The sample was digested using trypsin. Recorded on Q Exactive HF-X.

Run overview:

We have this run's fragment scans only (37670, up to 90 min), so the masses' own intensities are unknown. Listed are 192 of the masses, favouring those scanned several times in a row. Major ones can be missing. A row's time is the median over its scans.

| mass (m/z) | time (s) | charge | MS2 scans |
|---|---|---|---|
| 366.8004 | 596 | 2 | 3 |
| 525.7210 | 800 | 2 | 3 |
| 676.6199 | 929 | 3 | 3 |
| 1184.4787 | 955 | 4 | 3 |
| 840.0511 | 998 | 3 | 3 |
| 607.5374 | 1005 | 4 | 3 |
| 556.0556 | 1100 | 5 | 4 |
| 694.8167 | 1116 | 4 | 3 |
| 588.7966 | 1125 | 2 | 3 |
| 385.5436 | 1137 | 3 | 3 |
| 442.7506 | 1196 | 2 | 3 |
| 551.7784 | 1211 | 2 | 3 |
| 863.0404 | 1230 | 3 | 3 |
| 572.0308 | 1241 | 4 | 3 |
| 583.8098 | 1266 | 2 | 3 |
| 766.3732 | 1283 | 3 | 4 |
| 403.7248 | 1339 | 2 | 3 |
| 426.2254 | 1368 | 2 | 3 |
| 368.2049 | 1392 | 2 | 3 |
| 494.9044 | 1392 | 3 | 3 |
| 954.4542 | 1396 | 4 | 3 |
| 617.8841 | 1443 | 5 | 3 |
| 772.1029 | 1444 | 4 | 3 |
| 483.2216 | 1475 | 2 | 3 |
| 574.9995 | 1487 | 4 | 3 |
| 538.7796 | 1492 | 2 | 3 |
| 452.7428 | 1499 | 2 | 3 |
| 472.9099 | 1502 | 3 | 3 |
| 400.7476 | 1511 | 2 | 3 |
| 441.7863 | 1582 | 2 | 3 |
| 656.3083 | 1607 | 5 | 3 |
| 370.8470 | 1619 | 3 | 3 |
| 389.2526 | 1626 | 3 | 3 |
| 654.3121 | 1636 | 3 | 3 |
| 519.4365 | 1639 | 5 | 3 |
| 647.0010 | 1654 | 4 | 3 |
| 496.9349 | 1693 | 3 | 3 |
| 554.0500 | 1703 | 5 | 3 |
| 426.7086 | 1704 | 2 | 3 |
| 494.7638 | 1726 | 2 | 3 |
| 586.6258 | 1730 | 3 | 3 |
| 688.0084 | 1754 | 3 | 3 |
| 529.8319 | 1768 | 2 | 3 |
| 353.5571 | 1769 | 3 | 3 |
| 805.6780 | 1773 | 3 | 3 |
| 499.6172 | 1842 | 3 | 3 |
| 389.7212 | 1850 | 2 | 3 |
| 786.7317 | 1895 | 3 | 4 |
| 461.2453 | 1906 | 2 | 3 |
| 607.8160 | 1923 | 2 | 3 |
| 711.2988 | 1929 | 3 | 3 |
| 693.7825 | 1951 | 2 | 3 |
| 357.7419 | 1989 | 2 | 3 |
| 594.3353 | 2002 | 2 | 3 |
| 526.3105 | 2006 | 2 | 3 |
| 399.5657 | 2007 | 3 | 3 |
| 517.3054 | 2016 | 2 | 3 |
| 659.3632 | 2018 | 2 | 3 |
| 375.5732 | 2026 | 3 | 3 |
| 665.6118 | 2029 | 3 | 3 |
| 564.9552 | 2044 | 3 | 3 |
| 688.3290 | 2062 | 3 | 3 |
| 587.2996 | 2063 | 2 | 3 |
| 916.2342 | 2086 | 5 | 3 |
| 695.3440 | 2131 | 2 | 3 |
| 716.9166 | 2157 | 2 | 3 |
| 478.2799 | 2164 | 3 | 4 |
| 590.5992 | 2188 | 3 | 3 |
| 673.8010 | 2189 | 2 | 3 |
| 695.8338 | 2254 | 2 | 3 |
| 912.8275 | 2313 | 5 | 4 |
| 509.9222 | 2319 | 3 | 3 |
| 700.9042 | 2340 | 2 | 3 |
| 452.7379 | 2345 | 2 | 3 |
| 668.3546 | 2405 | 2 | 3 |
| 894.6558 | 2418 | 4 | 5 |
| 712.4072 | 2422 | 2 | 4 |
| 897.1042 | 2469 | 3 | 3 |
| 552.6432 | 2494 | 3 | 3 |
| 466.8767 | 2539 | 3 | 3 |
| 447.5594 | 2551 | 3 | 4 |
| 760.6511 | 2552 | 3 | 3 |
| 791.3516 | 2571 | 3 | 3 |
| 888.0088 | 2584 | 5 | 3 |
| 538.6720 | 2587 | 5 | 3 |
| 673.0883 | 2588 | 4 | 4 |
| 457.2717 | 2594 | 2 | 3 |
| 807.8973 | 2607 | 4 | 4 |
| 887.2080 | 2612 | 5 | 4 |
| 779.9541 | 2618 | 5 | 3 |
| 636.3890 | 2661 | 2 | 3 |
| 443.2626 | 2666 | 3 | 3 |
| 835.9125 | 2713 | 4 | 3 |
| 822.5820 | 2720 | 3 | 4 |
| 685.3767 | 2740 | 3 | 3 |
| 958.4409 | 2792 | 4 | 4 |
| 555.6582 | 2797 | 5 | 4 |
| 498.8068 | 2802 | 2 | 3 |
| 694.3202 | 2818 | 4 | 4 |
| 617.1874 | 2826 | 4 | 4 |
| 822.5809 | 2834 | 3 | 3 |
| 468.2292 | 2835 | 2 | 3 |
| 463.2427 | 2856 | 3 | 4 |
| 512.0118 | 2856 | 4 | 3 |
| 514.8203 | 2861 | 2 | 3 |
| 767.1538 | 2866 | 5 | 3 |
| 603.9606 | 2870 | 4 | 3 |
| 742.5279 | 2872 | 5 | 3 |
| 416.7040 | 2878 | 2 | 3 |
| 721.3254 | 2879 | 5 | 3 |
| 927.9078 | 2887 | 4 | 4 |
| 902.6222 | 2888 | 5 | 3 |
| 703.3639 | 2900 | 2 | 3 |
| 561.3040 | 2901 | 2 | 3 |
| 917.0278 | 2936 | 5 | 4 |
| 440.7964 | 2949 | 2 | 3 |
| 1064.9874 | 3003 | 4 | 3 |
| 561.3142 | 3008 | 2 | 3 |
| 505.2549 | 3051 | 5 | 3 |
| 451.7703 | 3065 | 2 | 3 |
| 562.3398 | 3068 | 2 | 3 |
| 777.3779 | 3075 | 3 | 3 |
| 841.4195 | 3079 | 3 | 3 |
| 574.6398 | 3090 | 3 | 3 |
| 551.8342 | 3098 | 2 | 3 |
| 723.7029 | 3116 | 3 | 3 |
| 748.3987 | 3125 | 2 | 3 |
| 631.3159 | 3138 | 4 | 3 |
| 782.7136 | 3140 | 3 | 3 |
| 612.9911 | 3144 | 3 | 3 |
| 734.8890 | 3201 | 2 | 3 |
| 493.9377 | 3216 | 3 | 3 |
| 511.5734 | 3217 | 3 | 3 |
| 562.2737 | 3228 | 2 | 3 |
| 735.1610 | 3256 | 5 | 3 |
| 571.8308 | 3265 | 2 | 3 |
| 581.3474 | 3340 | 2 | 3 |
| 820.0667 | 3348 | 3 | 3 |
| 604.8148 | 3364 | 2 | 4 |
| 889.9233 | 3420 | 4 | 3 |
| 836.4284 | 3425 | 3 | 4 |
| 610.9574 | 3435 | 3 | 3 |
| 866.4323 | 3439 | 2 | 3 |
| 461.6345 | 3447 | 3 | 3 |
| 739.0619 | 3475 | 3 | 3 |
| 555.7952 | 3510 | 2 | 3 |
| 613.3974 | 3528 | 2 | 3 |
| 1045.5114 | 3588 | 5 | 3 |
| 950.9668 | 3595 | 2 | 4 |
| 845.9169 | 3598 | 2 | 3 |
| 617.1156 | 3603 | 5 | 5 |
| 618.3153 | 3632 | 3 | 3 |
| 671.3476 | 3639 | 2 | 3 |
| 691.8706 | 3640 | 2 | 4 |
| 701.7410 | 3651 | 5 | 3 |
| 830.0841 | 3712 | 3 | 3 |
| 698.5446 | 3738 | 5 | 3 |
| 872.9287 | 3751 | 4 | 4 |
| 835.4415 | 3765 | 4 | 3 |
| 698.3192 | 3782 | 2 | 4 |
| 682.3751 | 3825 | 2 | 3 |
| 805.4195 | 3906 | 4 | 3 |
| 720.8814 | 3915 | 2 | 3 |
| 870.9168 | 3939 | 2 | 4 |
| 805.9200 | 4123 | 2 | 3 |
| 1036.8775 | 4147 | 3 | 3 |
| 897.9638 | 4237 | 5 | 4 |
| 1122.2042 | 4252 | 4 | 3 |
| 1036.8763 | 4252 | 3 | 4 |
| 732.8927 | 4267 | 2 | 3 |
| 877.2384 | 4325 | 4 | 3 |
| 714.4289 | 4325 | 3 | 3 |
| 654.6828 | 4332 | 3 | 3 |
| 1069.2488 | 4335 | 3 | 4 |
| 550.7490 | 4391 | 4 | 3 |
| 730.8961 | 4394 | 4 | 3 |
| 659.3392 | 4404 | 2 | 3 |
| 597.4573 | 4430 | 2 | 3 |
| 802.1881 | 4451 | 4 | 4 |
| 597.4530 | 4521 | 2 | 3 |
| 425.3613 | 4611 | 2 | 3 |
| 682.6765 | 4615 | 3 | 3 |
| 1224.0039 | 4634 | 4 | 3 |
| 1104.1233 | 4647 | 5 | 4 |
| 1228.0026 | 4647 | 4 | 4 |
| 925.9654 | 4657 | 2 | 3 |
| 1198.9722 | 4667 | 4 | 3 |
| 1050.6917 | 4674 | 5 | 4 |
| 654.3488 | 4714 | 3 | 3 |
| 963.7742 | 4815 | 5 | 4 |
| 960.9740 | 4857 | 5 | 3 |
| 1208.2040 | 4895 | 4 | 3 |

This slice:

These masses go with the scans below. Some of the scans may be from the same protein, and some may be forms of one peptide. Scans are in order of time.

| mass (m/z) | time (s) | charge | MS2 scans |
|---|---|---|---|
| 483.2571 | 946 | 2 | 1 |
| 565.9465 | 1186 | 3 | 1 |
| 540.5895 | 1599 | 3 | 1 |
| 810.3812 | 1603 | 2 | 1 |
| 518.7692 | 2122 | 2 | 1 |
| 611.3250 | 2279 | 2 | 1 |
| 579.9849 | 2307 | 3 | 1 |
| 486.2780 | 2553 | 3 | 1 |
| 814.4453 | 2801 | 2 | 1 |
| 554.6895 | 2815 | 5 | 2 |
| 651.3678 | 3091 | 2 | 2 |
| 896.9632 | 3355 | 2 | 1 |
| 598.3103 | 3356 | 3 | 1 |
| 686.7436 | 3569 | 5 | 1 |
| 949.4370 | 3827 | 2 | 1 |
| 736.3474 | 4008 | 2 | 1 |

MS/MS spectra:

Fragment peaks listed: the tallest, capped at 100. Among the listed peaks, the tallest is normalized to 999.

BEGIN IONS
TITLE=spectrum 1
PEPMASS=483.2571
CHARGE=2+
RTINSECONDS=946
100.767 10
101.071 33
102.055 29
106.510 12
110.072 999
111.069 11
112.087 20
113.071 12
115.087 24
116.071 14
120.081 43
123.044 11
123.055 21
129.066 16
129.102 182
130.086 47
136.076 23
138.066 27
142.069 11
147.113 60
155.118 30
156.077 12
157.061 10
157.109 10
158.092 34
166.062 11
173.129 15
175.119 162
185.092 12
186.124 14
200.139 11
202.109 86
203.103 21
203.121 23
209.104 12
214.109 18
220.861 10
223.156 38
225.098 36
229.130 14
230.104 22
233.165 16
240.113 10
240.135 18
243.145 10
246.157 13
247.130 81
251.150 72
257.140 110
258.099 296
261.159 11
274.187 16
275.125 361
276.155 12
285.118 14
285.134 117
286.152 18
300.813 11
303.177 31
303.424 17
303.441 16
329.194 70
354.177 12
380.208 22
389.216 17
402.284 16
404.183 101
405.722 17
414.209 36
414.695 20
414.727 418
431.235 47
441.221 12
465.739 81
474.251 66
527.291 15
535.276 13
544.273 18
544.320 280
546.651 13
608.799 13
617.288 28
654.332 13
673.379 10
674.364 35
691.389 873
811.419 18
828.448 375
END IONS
Matched peaks: 175.119 (y1), 246.157 (y2), 303.177 (y3), 431.235 (y4), 544.320 (y5), 691.389 (y6), 828.448 (y7), 414.727 (y7++), 275.125 (b2), 535.276 (b4), 157.109 (y1-H2O), 158.092 (y1-NH3), 229.130 (y2-NH3), 286.152 (y3-NH3), 414.209 (y4-NH3), 527.291 (y5-NH3), 674.364 (y6-NH3), 811.419 (y7-NH3), 404.183 (b3-H2O), 247.130 (a2), 474.251 (precursor-H2O++), 129.066 (GA internal), 233.165 (FL-CO internal), 257.140 (HF-CO internal), 261.159 (FL internal), 285.134 (HF internal), 389.216 (FLQ internal), 101.071 (immonium Q), 110.072 (immonium H), 112.087 (immonium R-NH3), 120.081 (immonium F)
What it could be:
1) HHFLQGAR, 0.99

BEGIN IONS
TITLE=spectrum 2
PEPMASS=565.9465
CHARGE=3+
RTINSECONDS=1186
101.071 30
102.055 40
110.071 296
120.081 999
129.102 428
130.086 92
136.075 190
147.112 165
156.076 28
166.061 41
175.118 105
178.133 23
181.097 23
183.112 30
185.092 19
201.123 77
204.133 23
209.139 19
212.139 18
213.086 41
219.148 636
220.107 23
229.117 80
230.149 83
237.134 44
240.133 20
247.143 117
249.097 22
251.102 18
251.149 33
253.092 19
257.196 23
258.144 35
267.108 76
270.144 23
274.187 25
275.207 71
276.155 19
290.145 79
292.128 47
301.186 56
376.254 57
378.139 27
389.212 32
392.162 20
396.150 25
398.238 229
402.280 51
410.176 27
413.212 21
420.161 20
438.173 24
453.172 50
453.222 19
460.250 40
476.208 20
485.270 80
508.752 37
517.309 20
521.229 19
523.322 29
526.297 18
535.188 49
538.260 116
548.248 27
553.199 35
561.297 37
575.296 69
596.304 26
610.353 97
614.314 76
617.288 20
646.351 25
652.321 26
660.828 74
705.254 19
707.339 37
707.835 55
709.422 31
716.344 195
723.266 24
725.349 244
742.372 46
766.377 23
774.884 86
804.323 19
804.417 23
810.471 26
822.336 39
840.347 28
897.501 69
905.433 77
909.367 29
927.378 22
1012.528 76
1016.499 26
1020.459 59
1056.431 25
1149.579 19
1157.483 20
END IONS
Matched peaks: 147.112 (y1), 275.207 (y2), 376.254 (y3), 523.322 (y4), 610.353 (y5), 709.422 (y6), 810.471 (y7), 897.501 (y8), 1012.528 (y9), 1149.579 (y10), 575.296 (y10++), 660.828 (y12++), 725.349 (y13++), 774.884 (y14++), 247.143 (b2), 129.102 (y1-H2O), 130.086 (y1-NH3), 257.196 (y2-H2O), 652.321 (y12-NH3++), 716.344 (y13-H2O++), 219.148 (a2), 183.112 (TV-H2O internal), 201.123 (TV internal), 212.139 (TK-H2O internal), 229.117 (VE internal), 230.149 (TK internal), 253.092 (HD internal), 438.173 (EGNH internal), 102.055 (immonium E), 110.071 (immonium H), 120.081 (immonium F)
What it could be:
1) FVEGNHDSTVSFTKK, 0.99

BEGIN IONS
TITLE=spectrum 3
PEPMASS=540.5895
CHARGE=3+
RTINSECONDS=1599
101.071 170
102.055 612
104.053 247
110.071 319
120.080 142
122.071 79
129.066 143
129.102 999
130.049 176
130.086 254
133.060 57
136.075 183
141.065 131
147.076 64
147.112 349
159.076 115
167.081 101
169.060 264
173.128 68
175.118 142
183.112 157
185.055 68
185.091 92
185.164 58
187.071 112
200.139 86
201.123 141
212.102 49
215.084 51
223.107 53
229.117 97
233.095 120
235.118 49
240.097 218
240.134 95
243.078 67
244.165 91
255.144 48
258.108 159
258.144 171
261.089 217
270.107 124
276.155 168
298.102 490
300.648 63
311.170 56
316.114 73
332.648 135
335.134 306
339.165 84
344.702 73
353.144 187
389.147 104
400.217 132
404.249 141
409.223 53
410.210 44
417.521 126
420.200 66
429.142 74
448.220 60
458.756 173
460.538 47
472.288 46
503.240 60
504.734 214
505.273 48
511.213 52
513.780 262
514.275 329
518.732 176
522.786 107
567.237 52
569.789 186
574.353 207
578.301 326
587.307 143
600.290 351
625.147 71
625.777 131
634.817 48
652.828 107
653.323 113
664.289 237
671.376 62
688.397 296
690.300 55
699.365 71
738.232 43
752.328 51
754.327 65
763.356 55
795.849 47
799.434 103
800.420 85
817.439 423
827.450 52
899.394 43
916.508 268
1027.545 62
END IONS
Matched peaks: 147.112 (y1), 276.155 (y2), 404.249 (y3), 574.353 (y5), 688.397 (y6), 344.702 (y6++), 817.439 (y7), 409.223 (y7++), 916.508 (y8), 458.756 (y8++), 522.786 (y9++), 587.307 (y10++), 652.828 (y11++), 187.071 (b2), 316.114 (b3), 129.102 (y1-H2O), 130.086 (y1-NH3), 258.144 (y2-H2O), 671.376 (y6-NH3), 799.434 (y7-H2O), 800.420 (y7-NH3), 400.217 (y7-H2O++), 1027.545 (y9-NH3), 513.780 (y9-H2O++), 514.275 (y9-NH3++), 578.301 (y10-H2O++), 169.060 (b2-H2O), 298.102 (b3-H2O), 429.142 (b4-H2O), 664.289 (b12-NH3++), 102.055 (a1), 159.076 (a2), 201.123 (VE-CO internal), 229.117 (VE internal), 233.095 (EM-CO internal), 240.097 (EQ-H2O internal), 243.078 (EM-H2O internal), 258.108 (EQ internal), 261.089 (EM internal), 389.147 (MEQ internal), 101.071 (immonium Q), 104.053 (immonium M)
What it could be:
1) EGEMEQVENGLKEK, 0.99

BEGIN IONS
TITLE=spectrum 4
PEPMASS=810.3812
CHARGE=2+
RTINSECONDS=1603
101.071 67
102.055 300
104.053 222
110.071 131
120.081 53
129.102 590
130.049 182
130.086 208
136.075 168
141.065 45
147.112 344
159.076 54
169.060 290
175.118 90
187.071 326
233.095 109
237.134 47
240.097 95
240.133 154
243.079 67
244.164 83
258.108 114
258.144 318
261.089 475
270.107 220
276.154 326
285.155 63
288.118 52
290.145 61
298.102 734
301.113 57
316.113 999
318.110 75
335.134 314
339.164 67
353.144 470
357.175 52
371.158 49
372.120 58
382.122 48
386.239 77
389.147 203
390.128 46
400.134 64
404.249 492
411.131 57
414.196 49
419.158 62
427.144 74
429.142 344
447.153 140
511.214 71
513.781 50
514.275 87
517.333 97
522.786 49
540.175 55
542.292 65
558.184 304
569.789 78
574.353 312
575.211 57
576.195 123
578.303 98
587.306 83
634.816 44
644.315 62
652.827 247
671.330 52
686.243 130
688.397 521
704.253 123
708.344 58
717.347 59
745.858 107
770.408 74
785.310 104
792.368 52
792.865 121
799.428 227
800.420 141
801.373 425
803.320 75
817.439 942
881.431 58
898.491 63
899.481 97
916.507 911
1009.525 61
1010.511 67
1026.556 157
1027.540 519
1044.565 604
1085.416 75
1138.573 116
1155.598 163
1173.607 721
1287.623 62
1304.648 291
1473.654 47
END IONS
The same neutral mass as scan 3, at another charge and at about the same time. Recurring here: that scan's y3, y5, y6, y7, y8, y9++, y10++ and y11++.
Matched peaks: 147.112 (y1), 276.154 (y2), 404.249 (y3), 517.333 (y4), 574.353 (y5), 688.397 (y6), 817.439 (y7), 916.507 (y8), 1044.565 (y9), 522.786 (y9++), 1173.607 (y10), 587.306 (y10++), 1304.648 (y11), 652.827 (y11++), 717.347 (y12++), 745.858 (y13++), 187.071 (b2), 316.113 (b3), 447.153 (b4), 576.195 (b5), 704.253 (b6), 803.320 (b7), 1473.654 (b13), 129.102 (y1-H2O), 130.086 (y1-NH3), 258.144 (y2-H2O), 386.239 (y3-H2O), 799.428 (y7-H2O), 800.420 (y7-NH3), 898.491 (y8-H2O), 899.481 (y8-NH3), 1026.556 (y9-H2O), 1027.540 (y9-NH3), 513.781 (y9-H2O++), 514.275 (y9-NH3++), 1155.598 (y10-H2O), 578.303 (y10-H2O++), 1287.623 (y11-NH3), 644.315 (y11-NH3++), 708.344 (y12-H2O++), 169.060 (b2-H2O), 298.102 (b3-H2O), 429.142 (b4-H2O), 558.184 (b5-H2O), 686.243 (b6-H2O), 785.310 (b7-H2O), 1085.416 (b10-H2O), 102.055 (a1), 159.076 (a2), 288.118 (a3), 419.158 (a4), 801.373 (precursor-H2O++), 233.095 (EM-CO internal), 240.097 (EQ-H2O internal), 243.079 (EM-H2O internal), 258.108 (EQ internal), 261.089 (EM internal), 285.155 (NGL internal), 301.113 (ENG internal), 318.110 (GEM internal), 339.164 (EQV-H2O internal), 357.175 (EQV internal), 389.147 (MEQ internal), 414.196 (ENGL internal), 101.071 (immonium Q), 104.053 (immonium M)
What it could be:
1) EGEMEQVENGLKEK, 0.99

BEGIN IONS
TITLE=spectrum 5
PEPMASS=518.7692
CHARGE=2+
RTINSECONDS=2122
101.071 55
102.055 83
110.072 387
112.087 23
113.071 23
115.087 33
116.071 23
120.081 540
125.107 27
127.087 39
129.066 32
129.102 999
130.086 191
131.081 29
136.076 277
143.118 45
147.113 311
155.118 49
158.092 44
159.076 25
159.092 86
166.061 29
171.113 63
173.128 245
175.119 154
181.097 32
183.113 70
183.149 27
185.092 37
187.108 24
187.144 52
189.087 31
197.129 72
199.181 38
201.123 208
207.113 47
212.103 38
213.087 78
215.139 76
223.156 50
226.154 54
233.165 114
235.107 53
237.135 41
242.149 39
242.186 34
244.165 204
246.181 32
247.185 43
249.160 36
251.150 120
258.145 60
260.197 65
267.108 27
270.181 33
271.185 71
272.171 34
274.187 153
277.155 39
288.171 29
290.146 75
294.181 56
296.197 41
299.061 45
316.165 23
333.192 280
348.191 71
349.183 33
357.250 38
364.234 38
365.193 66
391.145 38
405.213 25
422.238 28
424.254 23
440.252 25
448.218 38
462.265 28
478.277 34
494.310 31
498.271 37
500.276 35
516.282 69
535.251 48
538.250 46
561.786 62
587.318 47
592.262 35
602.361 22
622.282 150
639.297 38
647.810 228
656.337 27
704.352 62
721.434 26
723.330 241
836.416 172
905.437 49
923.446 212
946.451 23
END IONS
Matched peaks: 147.113 (y1), 333.192 (y2), 448.218 (y3), 535.251 (y4), 622.282 (y5), 723.330 (y6), 836.416 (y7), 923.446 (y8), 201.123 (b2), 704.352 (b7), 129.102 (y1-H2O), 130.086 (y1-NH3), 316.165 (y2-NH3), 905.437 (y8-H2O), 183.113 (b2-H2O), 296.197 (b3-H2O), 173.128 (a2), 391.145 (TSSD internal), 159.092 (immonium W)
What it could be:
1) LSLTSSDWK, 0.99

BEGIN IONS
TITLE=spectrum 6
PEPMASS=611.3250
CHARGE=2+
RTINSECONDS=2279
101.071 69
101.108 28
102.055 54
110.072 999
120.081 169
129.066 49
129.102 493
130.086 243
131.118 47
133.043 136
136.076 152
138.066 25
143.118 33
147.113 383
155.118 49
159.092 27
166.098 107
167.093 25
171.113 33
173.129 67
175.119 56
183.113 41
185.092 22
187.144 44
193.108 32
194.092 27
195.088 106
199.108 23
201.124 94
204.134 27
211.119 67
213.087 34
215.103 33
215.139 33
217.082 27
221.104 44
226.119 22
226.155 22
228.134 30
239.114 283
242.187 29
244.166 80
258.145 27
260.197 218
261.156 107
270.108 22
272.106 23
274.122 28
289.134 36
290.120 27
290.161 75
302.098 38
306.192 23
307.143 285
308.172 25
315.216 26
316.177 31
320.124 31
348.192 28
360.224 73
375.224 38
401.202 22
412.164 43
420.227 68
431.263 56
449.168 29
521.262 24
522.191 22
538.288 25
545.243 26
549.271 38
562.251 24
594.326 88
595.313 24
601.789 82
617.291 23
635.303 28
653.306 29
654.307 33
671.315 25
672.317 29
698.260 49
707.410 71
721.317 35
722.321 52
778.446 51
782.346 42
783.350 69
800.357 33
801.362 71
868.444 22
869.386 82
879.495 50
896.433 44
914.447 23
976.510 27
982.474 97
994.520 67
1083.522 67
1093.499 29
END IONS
Matched peaks: 147.113 (y1), 204.134 (y2), 261.156 (y3), 360.224 (y4), 431.263 (y5), 594.326 (y6), 707.410 (y7), 778.446 (y8), 879.495 (y9), 994.520 (y10), 129.066 (b2), 228.134 (b3), 129.102 (y1-H2O), 130.086 (y1-NH3), 976.510 (y10-H2O), 538.288 (y11-H2O++), 101.071 (a2), 348.192 (ALY internal), 401.202 (DTAL internal), 101.108 (immonium K), 136.076 (immonium Y)
What it could be:
1) GAVDTALYAVGGK, 0.99

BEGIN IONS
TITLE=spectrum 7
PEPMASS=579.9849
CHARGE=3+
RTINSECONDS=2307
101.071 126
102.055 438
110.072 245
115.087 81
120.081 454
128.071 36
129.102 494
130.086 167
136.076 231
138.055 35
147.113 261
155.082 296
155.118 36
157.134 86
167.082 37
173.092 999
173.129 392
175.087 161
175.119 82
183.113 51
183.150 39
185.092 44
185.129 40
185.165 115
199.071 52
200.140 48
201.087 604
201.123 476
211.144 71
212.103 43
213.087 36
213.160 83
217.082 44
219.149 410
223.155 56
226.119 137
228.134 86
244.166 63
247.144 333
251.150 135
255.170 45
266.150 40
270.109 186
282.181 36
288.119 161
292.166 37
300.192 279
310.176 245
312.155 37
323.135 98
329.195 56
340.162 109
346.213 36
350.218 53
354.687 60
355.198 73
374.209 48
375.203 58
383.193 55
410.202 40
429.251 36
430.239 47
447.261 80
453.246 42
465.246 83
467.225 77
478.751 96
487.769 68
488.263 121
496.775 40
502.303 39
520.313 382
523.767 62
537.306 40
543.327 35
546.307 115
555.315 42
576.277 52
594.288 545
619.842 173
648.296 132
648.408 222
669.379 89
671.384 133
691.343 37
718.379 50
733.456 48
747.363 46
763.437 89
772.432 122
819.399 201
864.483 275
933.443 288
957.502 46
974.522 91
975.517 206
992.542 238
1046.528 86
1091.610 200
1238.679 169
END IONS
Matched peaks: 147.113 (y1), 310.176 (y2), 520.313 (y4), 648.408 (y5), 763.437 (y6), 864.483 (y7), 992.542 (y8), 496.775 (y8++), 1091.610 (y9), 546.307 (y9++), 1238.679 (y10), 619.842 (y10++), 669.379 (y11++), 201.087 (b2), 288.119 (b3), 975.517 (b9), 129.102 (y1-H2O), 130.086 (y1-NH3), 292.166 (y2-H2O), 502.303 (y4-H2O), 974.522 (y8-H2O), 487.769 (y8-H2O++), 488.263 (y8-NH3++), 537.306 (y9-H2O++), 270.109 (b3-H2O), 383.193 (b4-H2O), 957.502 (b9-H2O), 173.092 (a2), 173.129 (SL-CO internal), 183.113 (SL-H2O internal), 183.150 (PI-CO internal), 185.165 (LV-CO internal), 199.071 (ES-H2O internal), 200.140 (VQ-CO internal), 201.123 (SL internal), 211.144 (PI internal), 213.160 (LV internal), 217.082 (ES internal), 219.149 (VF-CO internal), 228.134 (VQ internal), 247.144 (VF internal), 282.181 (SLV-H2O internal), 300.192 (SLV internal), 346.213 (VFV internal), 374.209 (PIY internal), 375.203 (FVQ internal), 447.261 (SLVF internal), 101.071 (immonium Q), 102.055 (immonium E), 120.081 (immonium F), 136.076 (immonium Y)
What it could be:
1) AESLVFVQTDKPIYK, 0.99

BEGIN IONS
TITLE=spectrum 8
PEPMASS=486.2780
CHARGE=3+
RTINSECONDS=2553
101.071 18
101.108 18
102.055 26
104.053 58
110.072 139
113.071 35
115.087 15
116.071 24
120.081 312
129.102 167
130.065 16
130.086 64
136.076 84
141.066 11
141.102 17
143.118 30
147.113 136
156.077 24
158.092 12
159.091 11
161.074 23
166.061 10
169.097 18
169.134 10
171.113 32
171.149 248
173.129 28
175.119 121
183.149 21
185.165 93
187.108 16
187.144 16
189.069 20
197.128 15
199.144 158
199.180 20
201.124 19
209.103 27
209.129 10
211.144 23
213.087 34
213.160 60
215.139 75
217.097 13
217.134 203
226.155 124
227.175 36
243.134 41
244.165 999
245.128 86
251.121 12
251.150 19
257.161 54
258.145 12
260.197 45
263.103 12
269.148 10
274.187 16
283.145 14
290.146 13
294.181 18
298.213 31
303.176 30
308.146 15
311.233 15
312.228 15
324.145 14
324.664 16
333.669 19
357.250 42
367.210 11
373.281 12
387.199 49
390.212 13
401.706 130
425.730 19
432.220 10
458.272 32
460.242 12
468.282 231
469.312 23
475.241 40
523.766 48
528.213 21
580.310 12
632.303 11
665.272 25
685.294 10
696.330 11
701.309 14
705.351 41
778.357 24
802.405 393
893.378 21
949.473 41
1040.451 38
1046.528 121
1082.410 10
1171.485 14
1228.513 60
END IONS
Matched peaks: 175.119 (y1), 303.176 (y2), 432.220 (y3), 705.351 (y5), 802.405 (y6), 401.706 (y6++), 949.473 (y7), 475.241 (y7++), 1046.528 (y8), 523.766 (y8++), 580.310 (y9++), 199.144 (b2), 298.213 (b3), 158.092 (y1-NH3), 171.149 (a2), 312.228 (VVL internal), 101.071 (immonium Q), 102.055 (immonium E), 120.081 (immonium F)
What it could be:
1) VVVLPFPSK(cm)EQR, 0.75
2) none of these, 0.25

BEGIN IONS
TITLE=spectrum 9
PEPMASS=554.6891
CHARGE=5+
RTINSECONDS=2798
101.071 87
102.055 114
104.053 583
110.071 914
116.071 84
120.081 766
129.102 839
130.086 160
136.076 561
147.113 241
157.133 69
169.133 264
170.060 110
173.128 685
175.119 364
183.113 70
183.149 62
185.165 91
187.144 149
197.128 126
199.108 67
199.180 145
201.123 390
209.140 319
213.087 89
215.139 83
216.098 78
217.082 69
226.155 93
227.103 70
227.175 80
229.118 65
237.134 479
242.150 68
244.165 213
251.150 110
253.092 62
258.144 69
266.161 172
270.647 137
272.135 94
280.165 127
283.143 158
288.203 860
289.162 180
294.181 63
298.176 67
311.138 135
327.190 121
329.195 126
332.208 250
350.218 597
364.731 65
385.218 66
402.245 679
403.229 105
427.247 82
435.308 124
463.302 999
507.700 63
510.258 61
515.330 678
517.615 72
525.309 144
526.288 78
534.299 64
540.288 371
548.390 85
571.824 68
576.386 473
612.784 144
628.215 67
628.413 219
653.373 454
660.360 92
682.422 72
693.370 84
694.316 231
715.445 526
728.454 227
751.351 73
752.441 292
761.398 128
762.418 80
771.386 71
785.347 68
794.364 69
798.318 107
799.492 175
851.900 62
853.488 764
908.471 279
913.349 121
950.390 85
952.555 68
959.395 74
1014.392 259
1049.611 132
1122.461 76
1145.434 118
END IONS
Matched peaks: 175.119 (y1), 288.203 (y2), 403.229 (y3), 540.288 (y4), 270.647 (y4++), 653.373 (y5), 327.190 (y5++), 752.441 (y6), 853.488 (y7), 427.247 (y7++), 952.555 (y8), 1049.611 (y9), 525.309 (y9++), 237.134 (b2), 350.218 (b3), 463.302 (b4), 576.386 (b5), 385.218 (y3-H2O), 332.208 (b3-H2O), 851.900 (b16-H2O++), 209.140 (a2), 435.308 (a4), 548.390 (a5), 169.133 (PV-CO internal), 173.128 (VT-CO internal), 183.113 (VT-H2O internal), 197.128 (PV internal), 199.180 (II-CO internal), 201.123 (VT internal), 213.087 (DP internal), 217.082 (TD internal), 227.175 (II internal), 229.118 (DI internal), 251.150 (LH internal), 253.092 (HD internal), 280.165 (PVT-H2O internal), 298.176 (PVT internal), 104.053 (immonium M), 110.071 (immonium H)
What it could be:
1) HVIIIMTDGLHNM(ox)GGDPVTVIHDIR, 0.60
2) HVIIIM(ox)TDGLHNMGGDPVTVIHDIR, 0.35
The doubt is over which residue is modified.

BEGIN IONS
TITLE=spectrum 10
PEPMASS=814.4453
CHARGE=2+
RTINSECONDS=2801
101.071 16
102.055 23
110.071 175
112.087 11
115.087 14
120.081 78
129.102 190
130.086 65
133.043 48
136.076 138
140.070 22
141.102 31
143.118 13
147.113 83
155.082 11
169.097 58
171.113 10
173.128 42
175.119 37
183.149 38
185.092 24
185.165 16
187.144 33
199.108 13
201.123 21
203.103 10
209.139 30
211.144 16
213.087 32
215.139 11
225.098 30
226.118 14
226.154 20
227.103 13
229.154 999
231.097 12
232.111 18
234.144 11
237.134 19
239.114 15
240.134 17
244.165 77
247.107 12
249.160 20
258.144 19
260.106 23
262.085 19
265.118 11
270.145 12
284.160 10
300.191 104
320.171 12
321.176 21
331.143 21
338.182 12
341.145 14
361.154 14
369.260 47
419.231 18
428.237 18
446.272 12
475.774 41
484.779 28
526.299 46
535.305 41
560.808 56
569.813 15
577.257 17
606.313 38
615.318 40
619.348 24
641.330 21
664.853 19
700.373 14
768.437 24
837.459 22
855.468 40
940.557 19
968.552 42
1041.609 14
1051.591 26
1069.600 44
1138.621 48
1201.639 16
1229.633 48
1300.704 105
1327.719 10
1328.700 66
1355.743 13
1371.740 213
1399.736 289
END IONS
Matched peaks: 229.154 (y2), 300.191 (y3), 369.260 (b3), 768.437 (b8), 855.468 (b9), 428.237 (b9++), 968.552 (b10), 484.779 (b10++), 1069.600 (b11), 535.305 (b11++), 1229.633 (b12), 615.318 (b12++), 1328.700 (b13), 664.853 (b13++), 1399.736 (b14), 700.373 (b14++), 211.144 (y2-H2O), 837.459 (b9-H2O), 419.231 (b9-H2O++), 475.774 (b10-H2O++), 1051.591 (b11-H2O), 526.299 (b11-H2O++), 606.313 (b12-H2O++), 185.165 (a2), 940.557 (a10), 1041.609 (a11), 1201.639 (a12), 1300.704 (a13), 1371.740 (a14), 141.102 (AP-CO internal), 143.118 (VA-CO internal), 155.082 (PG internal), 169.097 (AP internal), 171.113 (VA internal), 173.128 (SL-CO internal), 187.144 (LT-CO internal), 201.123 (SL internal), 215.139 (LT internal), 232.111 (C(cam)V-CO internal), 260.106 (C(cam)V internal), 262.085 (TC(cam) internal), 331.143 (C(cam)VA internal), 361.154 (TC(cam)V internal), 112.087 (immonium R-NH3), 133.043 (immonium C(cam))
What it could be:
1) VLRPGSSASLTC(cam)VAPL, 0.99

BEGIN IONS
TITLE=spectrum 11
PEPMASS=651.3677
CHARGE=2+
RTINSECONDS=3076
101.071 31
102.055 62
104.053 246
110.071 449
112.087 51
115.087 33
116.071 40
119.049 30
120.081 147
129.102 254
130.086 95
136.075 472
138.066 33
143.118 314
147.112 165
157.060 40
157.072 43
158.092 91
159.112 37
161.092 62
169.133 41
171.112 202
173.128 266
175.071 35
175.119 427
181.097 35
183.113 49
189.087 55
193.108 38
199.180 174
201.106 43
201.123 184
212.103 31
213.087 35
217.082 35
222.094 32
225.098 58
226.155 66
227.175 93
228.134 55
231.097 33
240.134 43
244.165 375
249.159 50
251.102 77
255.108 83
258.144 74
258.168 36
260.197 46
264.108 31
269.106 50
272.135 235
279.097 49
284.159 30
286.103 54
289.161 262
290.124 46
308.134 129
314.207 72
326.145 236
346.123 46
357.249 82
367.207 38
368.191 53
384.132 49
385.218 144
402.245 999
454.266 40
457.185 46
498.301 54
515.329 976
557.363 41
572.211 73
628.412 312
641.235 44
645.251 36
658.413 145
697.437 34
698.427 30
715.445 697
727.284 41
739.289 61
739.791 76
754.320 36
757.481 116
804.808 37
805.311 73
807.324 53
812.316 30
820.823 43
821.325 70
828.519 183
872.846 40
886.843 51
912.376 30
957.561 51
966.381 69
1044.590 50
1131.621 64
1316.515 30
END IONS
Matched peaks: 147.112 (y1), 244.165 (y2), 357.249 (y3), 557.363 (y5), 658.413 (y6), 757.481 (y7), 828.519 (y8), 957.561 (y9), 1044.590 (y10), 1131.621 (y11), 171.112 (b2), 258.144 (b3), 129.102 (y1-H2O), 130.086 (y1-NH3), 226.155 (y2-H2O), 240.134 (b3-H2O), 143.118 (a2), 102.055 (immonium E)
What it could be:
1) GLSSEAVTSLLPK, 0.99

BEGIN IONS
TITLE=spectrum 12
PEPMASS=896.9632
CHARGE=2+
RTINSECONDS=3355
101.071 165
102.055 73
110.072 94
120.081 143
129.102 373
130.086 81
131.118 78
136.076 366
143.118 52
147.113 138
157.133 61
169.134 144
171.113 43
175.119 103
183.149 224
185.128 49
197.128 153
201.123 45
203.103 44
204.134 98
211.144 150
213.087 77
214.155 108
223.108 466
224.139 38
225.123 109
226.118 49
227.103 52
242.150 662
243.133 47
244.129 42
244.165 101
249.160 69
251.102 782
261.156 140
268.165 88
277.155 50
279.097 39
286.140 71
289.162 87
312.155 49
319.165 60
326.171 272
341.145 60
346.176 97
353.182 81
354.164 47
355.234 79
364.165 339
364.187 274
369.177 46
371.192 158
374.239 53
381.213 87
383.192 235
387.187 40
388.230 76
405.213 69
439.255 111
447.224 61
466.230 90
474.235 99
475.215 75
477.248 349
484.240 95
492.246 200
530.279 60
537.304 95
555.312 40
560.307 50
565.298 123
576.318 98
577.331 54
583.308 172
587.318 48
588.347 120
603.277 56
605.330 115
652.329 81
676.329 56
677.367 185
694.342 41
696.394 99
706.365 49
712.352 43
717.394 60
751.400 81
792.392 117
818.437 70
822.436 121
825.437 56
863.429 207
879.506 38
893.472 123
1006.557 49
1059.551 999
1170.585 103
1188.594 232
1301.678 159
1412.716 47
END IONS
Matched peaks: 147.113 (y1), 204.134 (y2), 364.165 (y3), 477.248 (y4), 576.318 (y5), 677.367 (y6), 792.392 (y7), 863.429 (y8), 1059.551 (y10), 530.279 (y10++), 1188.594 (y11), 1301.678 (y12), 251.102 (b2), 364.187 (b3), 492.246 (b4), 605.330 (b5), 129.102 (y1-H2O), 130.086 (y1-NH3), 1170.585 (y11-H2O), 706.365 (y13-H2O++), 346.176 (b3-H2O), 474.235 (b4-H2O), 475.215 (b4-NH3), 587.318 (b5-H2O), 223.108 (a2), 577.331 (a5), 143.118 (VA-CO internal), 169.134 (PV-CO internal), 171.113 (VA internal), 197.128 (PV internal), 201.123 (TV internal), 214.155 (IQ-CO internal), 225.123 (LE-H2O internal), 227.103 (EP internal), 242.150 (IQ internal), 243.133 (LE internal), 249.160 (YI-CO internal), 268.165 (PVA internal), 277.155 (YI internal), 286.140 (VAD internal), 326.171 (EPV internal), 353.182 (QLE-H2O internal), 355.234 (IQL internal), 371.192 (QLE internal), 383.192 (PVAD internal), 387.187 (VADT internal), 405.213 (YIQ internal), 439.255 (LEPV internal), 484.240 (PVADT internal), 583.308 (PVADTV internal), 101.071 (immonium Q), 102.055 (immonium E), 136.076 (immonium Y)
What it could be:
1) SYIQLEPVADTVIC(cam)GK, 0.99

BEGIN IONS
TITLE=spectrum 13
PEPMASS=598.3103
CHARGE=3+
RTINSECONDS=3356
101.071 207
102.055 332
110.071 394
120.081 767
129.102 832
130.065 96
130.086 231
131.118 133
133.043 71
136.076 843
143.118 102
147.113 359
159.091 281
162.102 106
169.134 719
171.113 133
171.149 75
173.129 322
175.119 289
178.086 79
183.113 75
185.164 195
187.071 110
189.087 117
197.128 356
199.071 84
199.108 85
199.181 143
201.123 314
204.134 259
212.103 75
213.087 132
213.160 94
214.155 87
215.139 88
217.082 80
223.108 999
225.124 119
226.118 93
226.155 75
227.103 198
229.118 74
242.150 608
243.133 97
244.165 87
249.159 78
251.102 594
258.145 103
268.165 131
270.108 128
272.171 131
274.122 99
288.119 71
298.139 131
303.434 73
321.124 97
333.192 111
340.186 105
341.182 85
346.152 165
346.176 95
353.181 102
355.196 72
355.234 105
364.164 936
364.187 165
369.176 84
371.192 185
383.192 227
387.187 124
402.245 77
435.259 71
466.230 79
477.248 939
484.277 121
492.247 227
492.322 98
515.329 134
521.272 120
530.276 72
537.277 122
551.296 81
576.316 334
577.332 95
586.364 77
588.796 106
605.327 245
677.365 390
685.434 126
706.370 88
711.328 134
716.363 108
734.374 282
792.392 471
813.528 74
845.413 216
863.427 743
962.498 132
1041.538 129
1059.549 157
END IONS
Same neutral mass as scan 12, at another charge and at about the same time. Shared peaks include scan 12's y3, y4, y5, y6, y7, y8, y10 and y10++.
Matched peaks: 147.113 (y1), 204.134 (y2), 364.164 (y3), 477.248 (y4), 576.316 (y5), 677.365 (y6), 792.392 (y7), 863.427 (y8), 962.498 (y9), 1059.549 (y10), 530.276 (y10++), 251.102 (b2), 364.187 (b3), 492.247 (b4), 605.327 (b5), 734.374 (b6), 129.102 (y1-H2O), 130.086 (y1-NH3), 346.152 (y3-H2O), 845.413 (y8-H2O), 1041.538 (y10-H2O), 521.272 (y10-H2O++), 706.370 (y13-H2O++), 346.176 (b3-H2O), 716.363 (b6-H2O), 223.108 (a2), 577.332 (a5), 143.118 (VA-CO internal), 169.134 (PV-CO internal), 171.113 (VA internal), 173.129 (TV-CO internal), 183.113 (TV-H2O internal), 185.164 (VI-CO internal), 187.071 (AD internal), 189.087 (DT-CO internal), 197.128 (PV internal), 199.071 (DT-H2O internal), 199.108 (EP-CO internal), 201.123 (TV internal), 213.160 (VI internal), 214.155 (IQ-CO internal), 215.139 (LE-CO internal), 217.082 (DT internal), 225.124 (LE-H2O internal), 227.103 (EP internal), 242.150 (IQ internal), 243.133 (LE internal), 268.165 (PVA internal), 270.108 (ADT-H2O internal), 274.122 (IC(cam) internal), 288.119 (ADT internal), 340.186 (LEP internal), 353.181 (QLE-H2O internal), 355.234 (IQL internal), 371.192 (QLE internal), 383.192 (PVAD internal), 387.187 (VADT internal), 484.277 (IQLE internal), 101.071 (immonium Q), 102.055 (immonium E), 133.043 (immonium C(cam)), 136.076 (immonium Y)
What it could be:
1) SYIQLEPVADTVIC(cam)GK, 0.99

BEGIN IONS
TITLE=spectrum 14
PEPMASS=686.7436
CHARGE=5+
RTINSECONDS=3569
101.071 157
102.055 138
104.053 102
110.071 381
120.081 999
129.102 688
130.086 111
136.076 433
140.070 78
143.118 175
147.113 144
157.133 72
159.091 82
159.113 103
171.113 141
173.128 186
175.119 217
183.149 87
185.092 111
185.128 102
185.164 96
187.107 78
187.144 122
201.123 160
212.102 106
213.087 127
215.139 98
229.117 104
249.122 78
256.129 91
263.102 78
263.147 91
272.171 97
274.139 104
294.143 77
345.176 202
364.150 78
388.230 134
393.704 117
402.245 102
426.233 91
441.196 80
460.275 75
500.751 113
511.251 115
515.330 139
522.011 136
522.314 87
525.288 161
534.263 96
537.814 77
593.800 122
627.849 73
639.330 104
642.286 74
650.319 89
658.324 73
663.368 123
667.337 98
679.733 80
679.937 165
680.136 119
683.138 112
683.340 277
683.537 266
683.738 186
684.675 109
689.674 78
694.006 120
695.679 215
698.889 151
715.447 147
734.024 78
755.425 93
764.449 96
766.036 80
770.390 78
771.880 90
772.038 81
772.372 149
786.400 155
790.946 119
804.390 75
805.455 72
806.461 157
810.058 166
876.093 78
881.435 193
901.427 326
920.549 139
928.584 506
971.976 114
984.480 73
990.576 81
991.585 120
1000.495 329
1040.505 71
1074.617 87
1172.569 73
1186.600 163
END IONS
Matched peaks: 175.119 (y1), 388.230 (y3), 525.288 (y4), 263.147 (y4++), 639.330 (y5), 786.400 (y6), 393.704 (y6++), 901.427 (y7), 1000.495 (y8), 500.751 (y8++), 1186.600 (y10), 593.800 (y10++), 667.337 (y11++), 695.679 (y17+++), 734.024 (y18+++), 810.058 (y20+++), 881.435 (y22+++), 658.324 (y11-H2O++), 212.102 (b2-H2O), 213.087 (b2-NH3), 441.196 (b4-NH3), 511.251 (b5-H2O), 642.286 (b6-H2O), 770.390 (b7-H2O), 971.976 (b17-NH3++), 1040.505 (b18-NH3++), 101.071 (a1), 683.138 (precursor-H2O^5), 683.340 (precursor-NH3^5), 159.113 (SV-CO internal), 173.128 (TV-CO internal), 187.107 (SV internal), 187.144 (TI-CO internal), 201.123 (TV internal), 215.139 (TI internal), 229.117 (VE internal), 263.102 (DF internal), 102.055 (immonium E), 104.053 (immonium M), 110.071 (immonium H), 120.081 (immonium F), 683.537 (precursor-NH3^5 iso1), 683.738 (precursor-NH3^5 iso2)
What it could be:
1) QTVEAMKTILDDLRTEDHFSVVDFNHNVR, 0.99

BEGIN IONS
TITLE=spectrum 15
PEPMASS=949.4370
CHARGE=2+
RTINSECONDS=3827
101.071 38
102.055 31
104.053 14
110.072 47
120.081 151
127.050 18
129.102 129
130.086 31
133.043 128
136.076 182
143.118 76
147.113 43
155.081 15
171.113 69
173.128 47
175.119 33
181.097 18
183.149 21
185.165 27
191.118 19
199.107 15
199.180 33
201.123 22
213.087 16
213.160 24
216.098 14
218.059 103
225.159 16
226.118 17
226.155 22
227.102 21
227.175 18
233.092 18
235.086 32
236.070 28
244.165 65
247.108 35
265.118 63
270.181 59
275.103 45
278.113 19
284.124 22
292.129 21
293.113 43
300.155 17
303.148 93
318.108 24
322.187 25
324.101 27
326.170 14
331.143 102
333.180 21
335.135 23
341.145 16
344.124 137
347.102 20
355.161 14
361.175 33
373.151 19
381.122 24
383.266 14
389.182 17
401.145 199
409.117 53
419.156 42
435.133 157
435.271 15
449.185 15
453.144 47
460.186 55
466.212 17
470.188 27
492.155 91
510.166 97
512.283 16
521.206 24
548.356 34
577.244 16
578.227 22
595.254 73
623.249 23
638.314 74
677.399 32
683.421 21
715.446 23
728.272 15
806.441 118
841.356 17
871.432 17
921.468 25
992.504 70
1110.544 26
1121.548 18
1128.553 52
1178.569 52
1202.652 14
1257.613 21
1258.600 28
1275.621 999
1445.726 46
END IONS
Matched peaks: 322.187 (y2), 435.271 (y3), 548.356 (y4), 677.399 (y5), 806.441 (y6), 921.468 (y7), 992.504 (y8), 1121.548 (y9), 1178.569 (y10), 1275.621 (y11), 638.314 (y11++), 1445.726 (y13), 293.113 (b2), 453.144 (b3), 510.166 (b4), 623.249 (b5), 1257.613 (y11-H2O), 1258.600 (y11-NH3), 275.103 (b2-H2O), 435.133 (b3-H2O), 492.155 (b4-H2O), 102.055 (a1), 265.118 (a2), 595.254 (a5), 143.118 (GI-CO internal), 155.081 (PG internal), 171.113 (GI internal), 199.180 (LL-CO internal), 218.059 (C(cam)G internal), 227.175 (LL internal), 284.124 (PGE internal), 324.101 (YC(cam) internal), 331.143 (C(cam)GI internal), 355.161 (PGEA internal), 381.122 (YC(cam)G internal), 470.188 (PGEAD internal), 120.081 (immonium F), 133.043 (immonium C(cam)), 136.076 (immonium Y)
What it could be:
1) EYC(cam)GIPGEADEELLRF, 0.99

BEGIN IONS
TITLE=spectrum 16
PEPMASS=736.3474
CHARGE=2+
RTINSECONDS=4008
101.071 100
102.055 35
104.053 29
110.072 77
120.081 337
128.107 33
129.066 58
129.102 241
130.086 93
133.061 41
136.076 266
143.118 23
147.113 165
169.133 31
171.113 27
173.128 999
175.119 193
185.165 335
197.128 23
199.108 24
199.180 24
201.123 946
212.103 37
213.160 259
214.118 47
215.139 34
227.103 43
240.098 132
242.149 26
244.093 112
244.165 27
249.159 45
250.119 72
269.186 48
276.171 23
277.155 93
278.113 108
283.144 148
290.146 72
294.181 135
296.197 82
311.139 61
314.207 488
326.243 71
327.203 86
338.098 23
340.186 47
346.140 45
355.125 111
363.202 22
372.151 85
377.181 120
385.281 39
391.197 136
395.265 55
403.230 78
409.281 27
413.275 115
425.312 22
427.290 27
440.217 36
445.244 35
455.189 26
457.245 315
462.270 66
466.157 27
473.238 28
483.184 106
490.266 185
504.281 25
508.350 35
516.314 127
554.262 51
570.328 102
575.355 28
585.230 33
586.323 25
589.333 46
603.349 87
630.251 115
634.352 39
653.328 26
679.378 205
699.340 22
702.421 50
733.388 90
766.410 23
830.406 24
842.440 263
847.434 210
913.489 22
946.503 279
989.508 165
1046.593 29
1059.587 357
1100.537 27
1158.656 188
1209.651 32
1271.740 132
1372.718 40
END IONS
Matched peaks: 175.119 (y1), 290.146 (y2), 403.230 (y3), 516.314 (y4), 679.378 (y5), 842.440 (y6), 989.508 (y7), 240.098 (b2), 355.125 (b3), 483.184 (b4), 630.251 (b5), 1100.537 (y8-NH3), 338.098 (b3-NH3), 466.157 (b4-NH3), 212.103 (a2), 455.189 (a4), 372.151 (QDQ internal), 440.217 (YYL internal), 101.071 (immonium Q), 120.081 (immonium F), 136.076 (immonium Y)
What it could be:
1) (pyro)-QQDQFYYLLDR, 0.99
Probable co-eluting peptide: TVLVLVNYIYFK [z=2] - 147.113 (y1), 201.123 (b2), 294.181 (y2), 314.207 (b3), 413.275 (b4), 457.245 (y3), 570.328 (y4), 733.388 (y5), 847.434 (y6), 946.503 (y7), 1059.587 (y8), 1158.656 (y9), 1271.740 (y10)

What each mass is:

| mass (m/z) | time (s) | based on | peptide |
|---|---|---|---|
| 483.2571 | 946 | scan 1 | HHFLQGAR |
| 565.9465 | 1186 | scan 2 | FVEGNHDSTVSFTKK |
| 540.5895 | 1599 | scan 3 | EGEMEQVENGLKEK |
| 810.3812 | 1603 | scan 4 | EGEMEQVENGLKEK |
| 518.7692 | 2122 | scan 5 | LSLTSSDWK |
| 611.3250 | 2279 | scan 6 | GAVDTALYAVGGK |
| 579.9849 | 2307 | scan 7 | AESLVFVQTDKPIYK |
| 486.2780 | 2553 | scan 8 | VVVLPFPSK(cm)EQR (uncertain) |
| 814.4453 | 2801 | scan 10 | VLRPGSSASLTC(cam)VAPL |
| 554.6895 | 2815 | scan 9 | HVIIIMTDGLHNM(ox)GGDPVTVIHDIR (site uncertain) |
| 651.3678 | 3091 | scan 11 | GLSSEAVTSLLPK |
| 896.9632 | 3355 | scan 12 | SYIQLEPVADTVIC(cam)GK |
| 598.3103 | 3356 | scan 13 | SYIQLEPVADTVIC(cam)GK |
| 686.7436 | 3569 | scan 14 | QTVEAMKTILDDLRTEDHFSVVDFNHNVR |
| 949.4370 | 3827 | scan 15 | EYC(cam)GIPGEADEELLRF |
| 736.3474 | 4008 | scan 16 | (pyro)-QQDQFYYLLDR |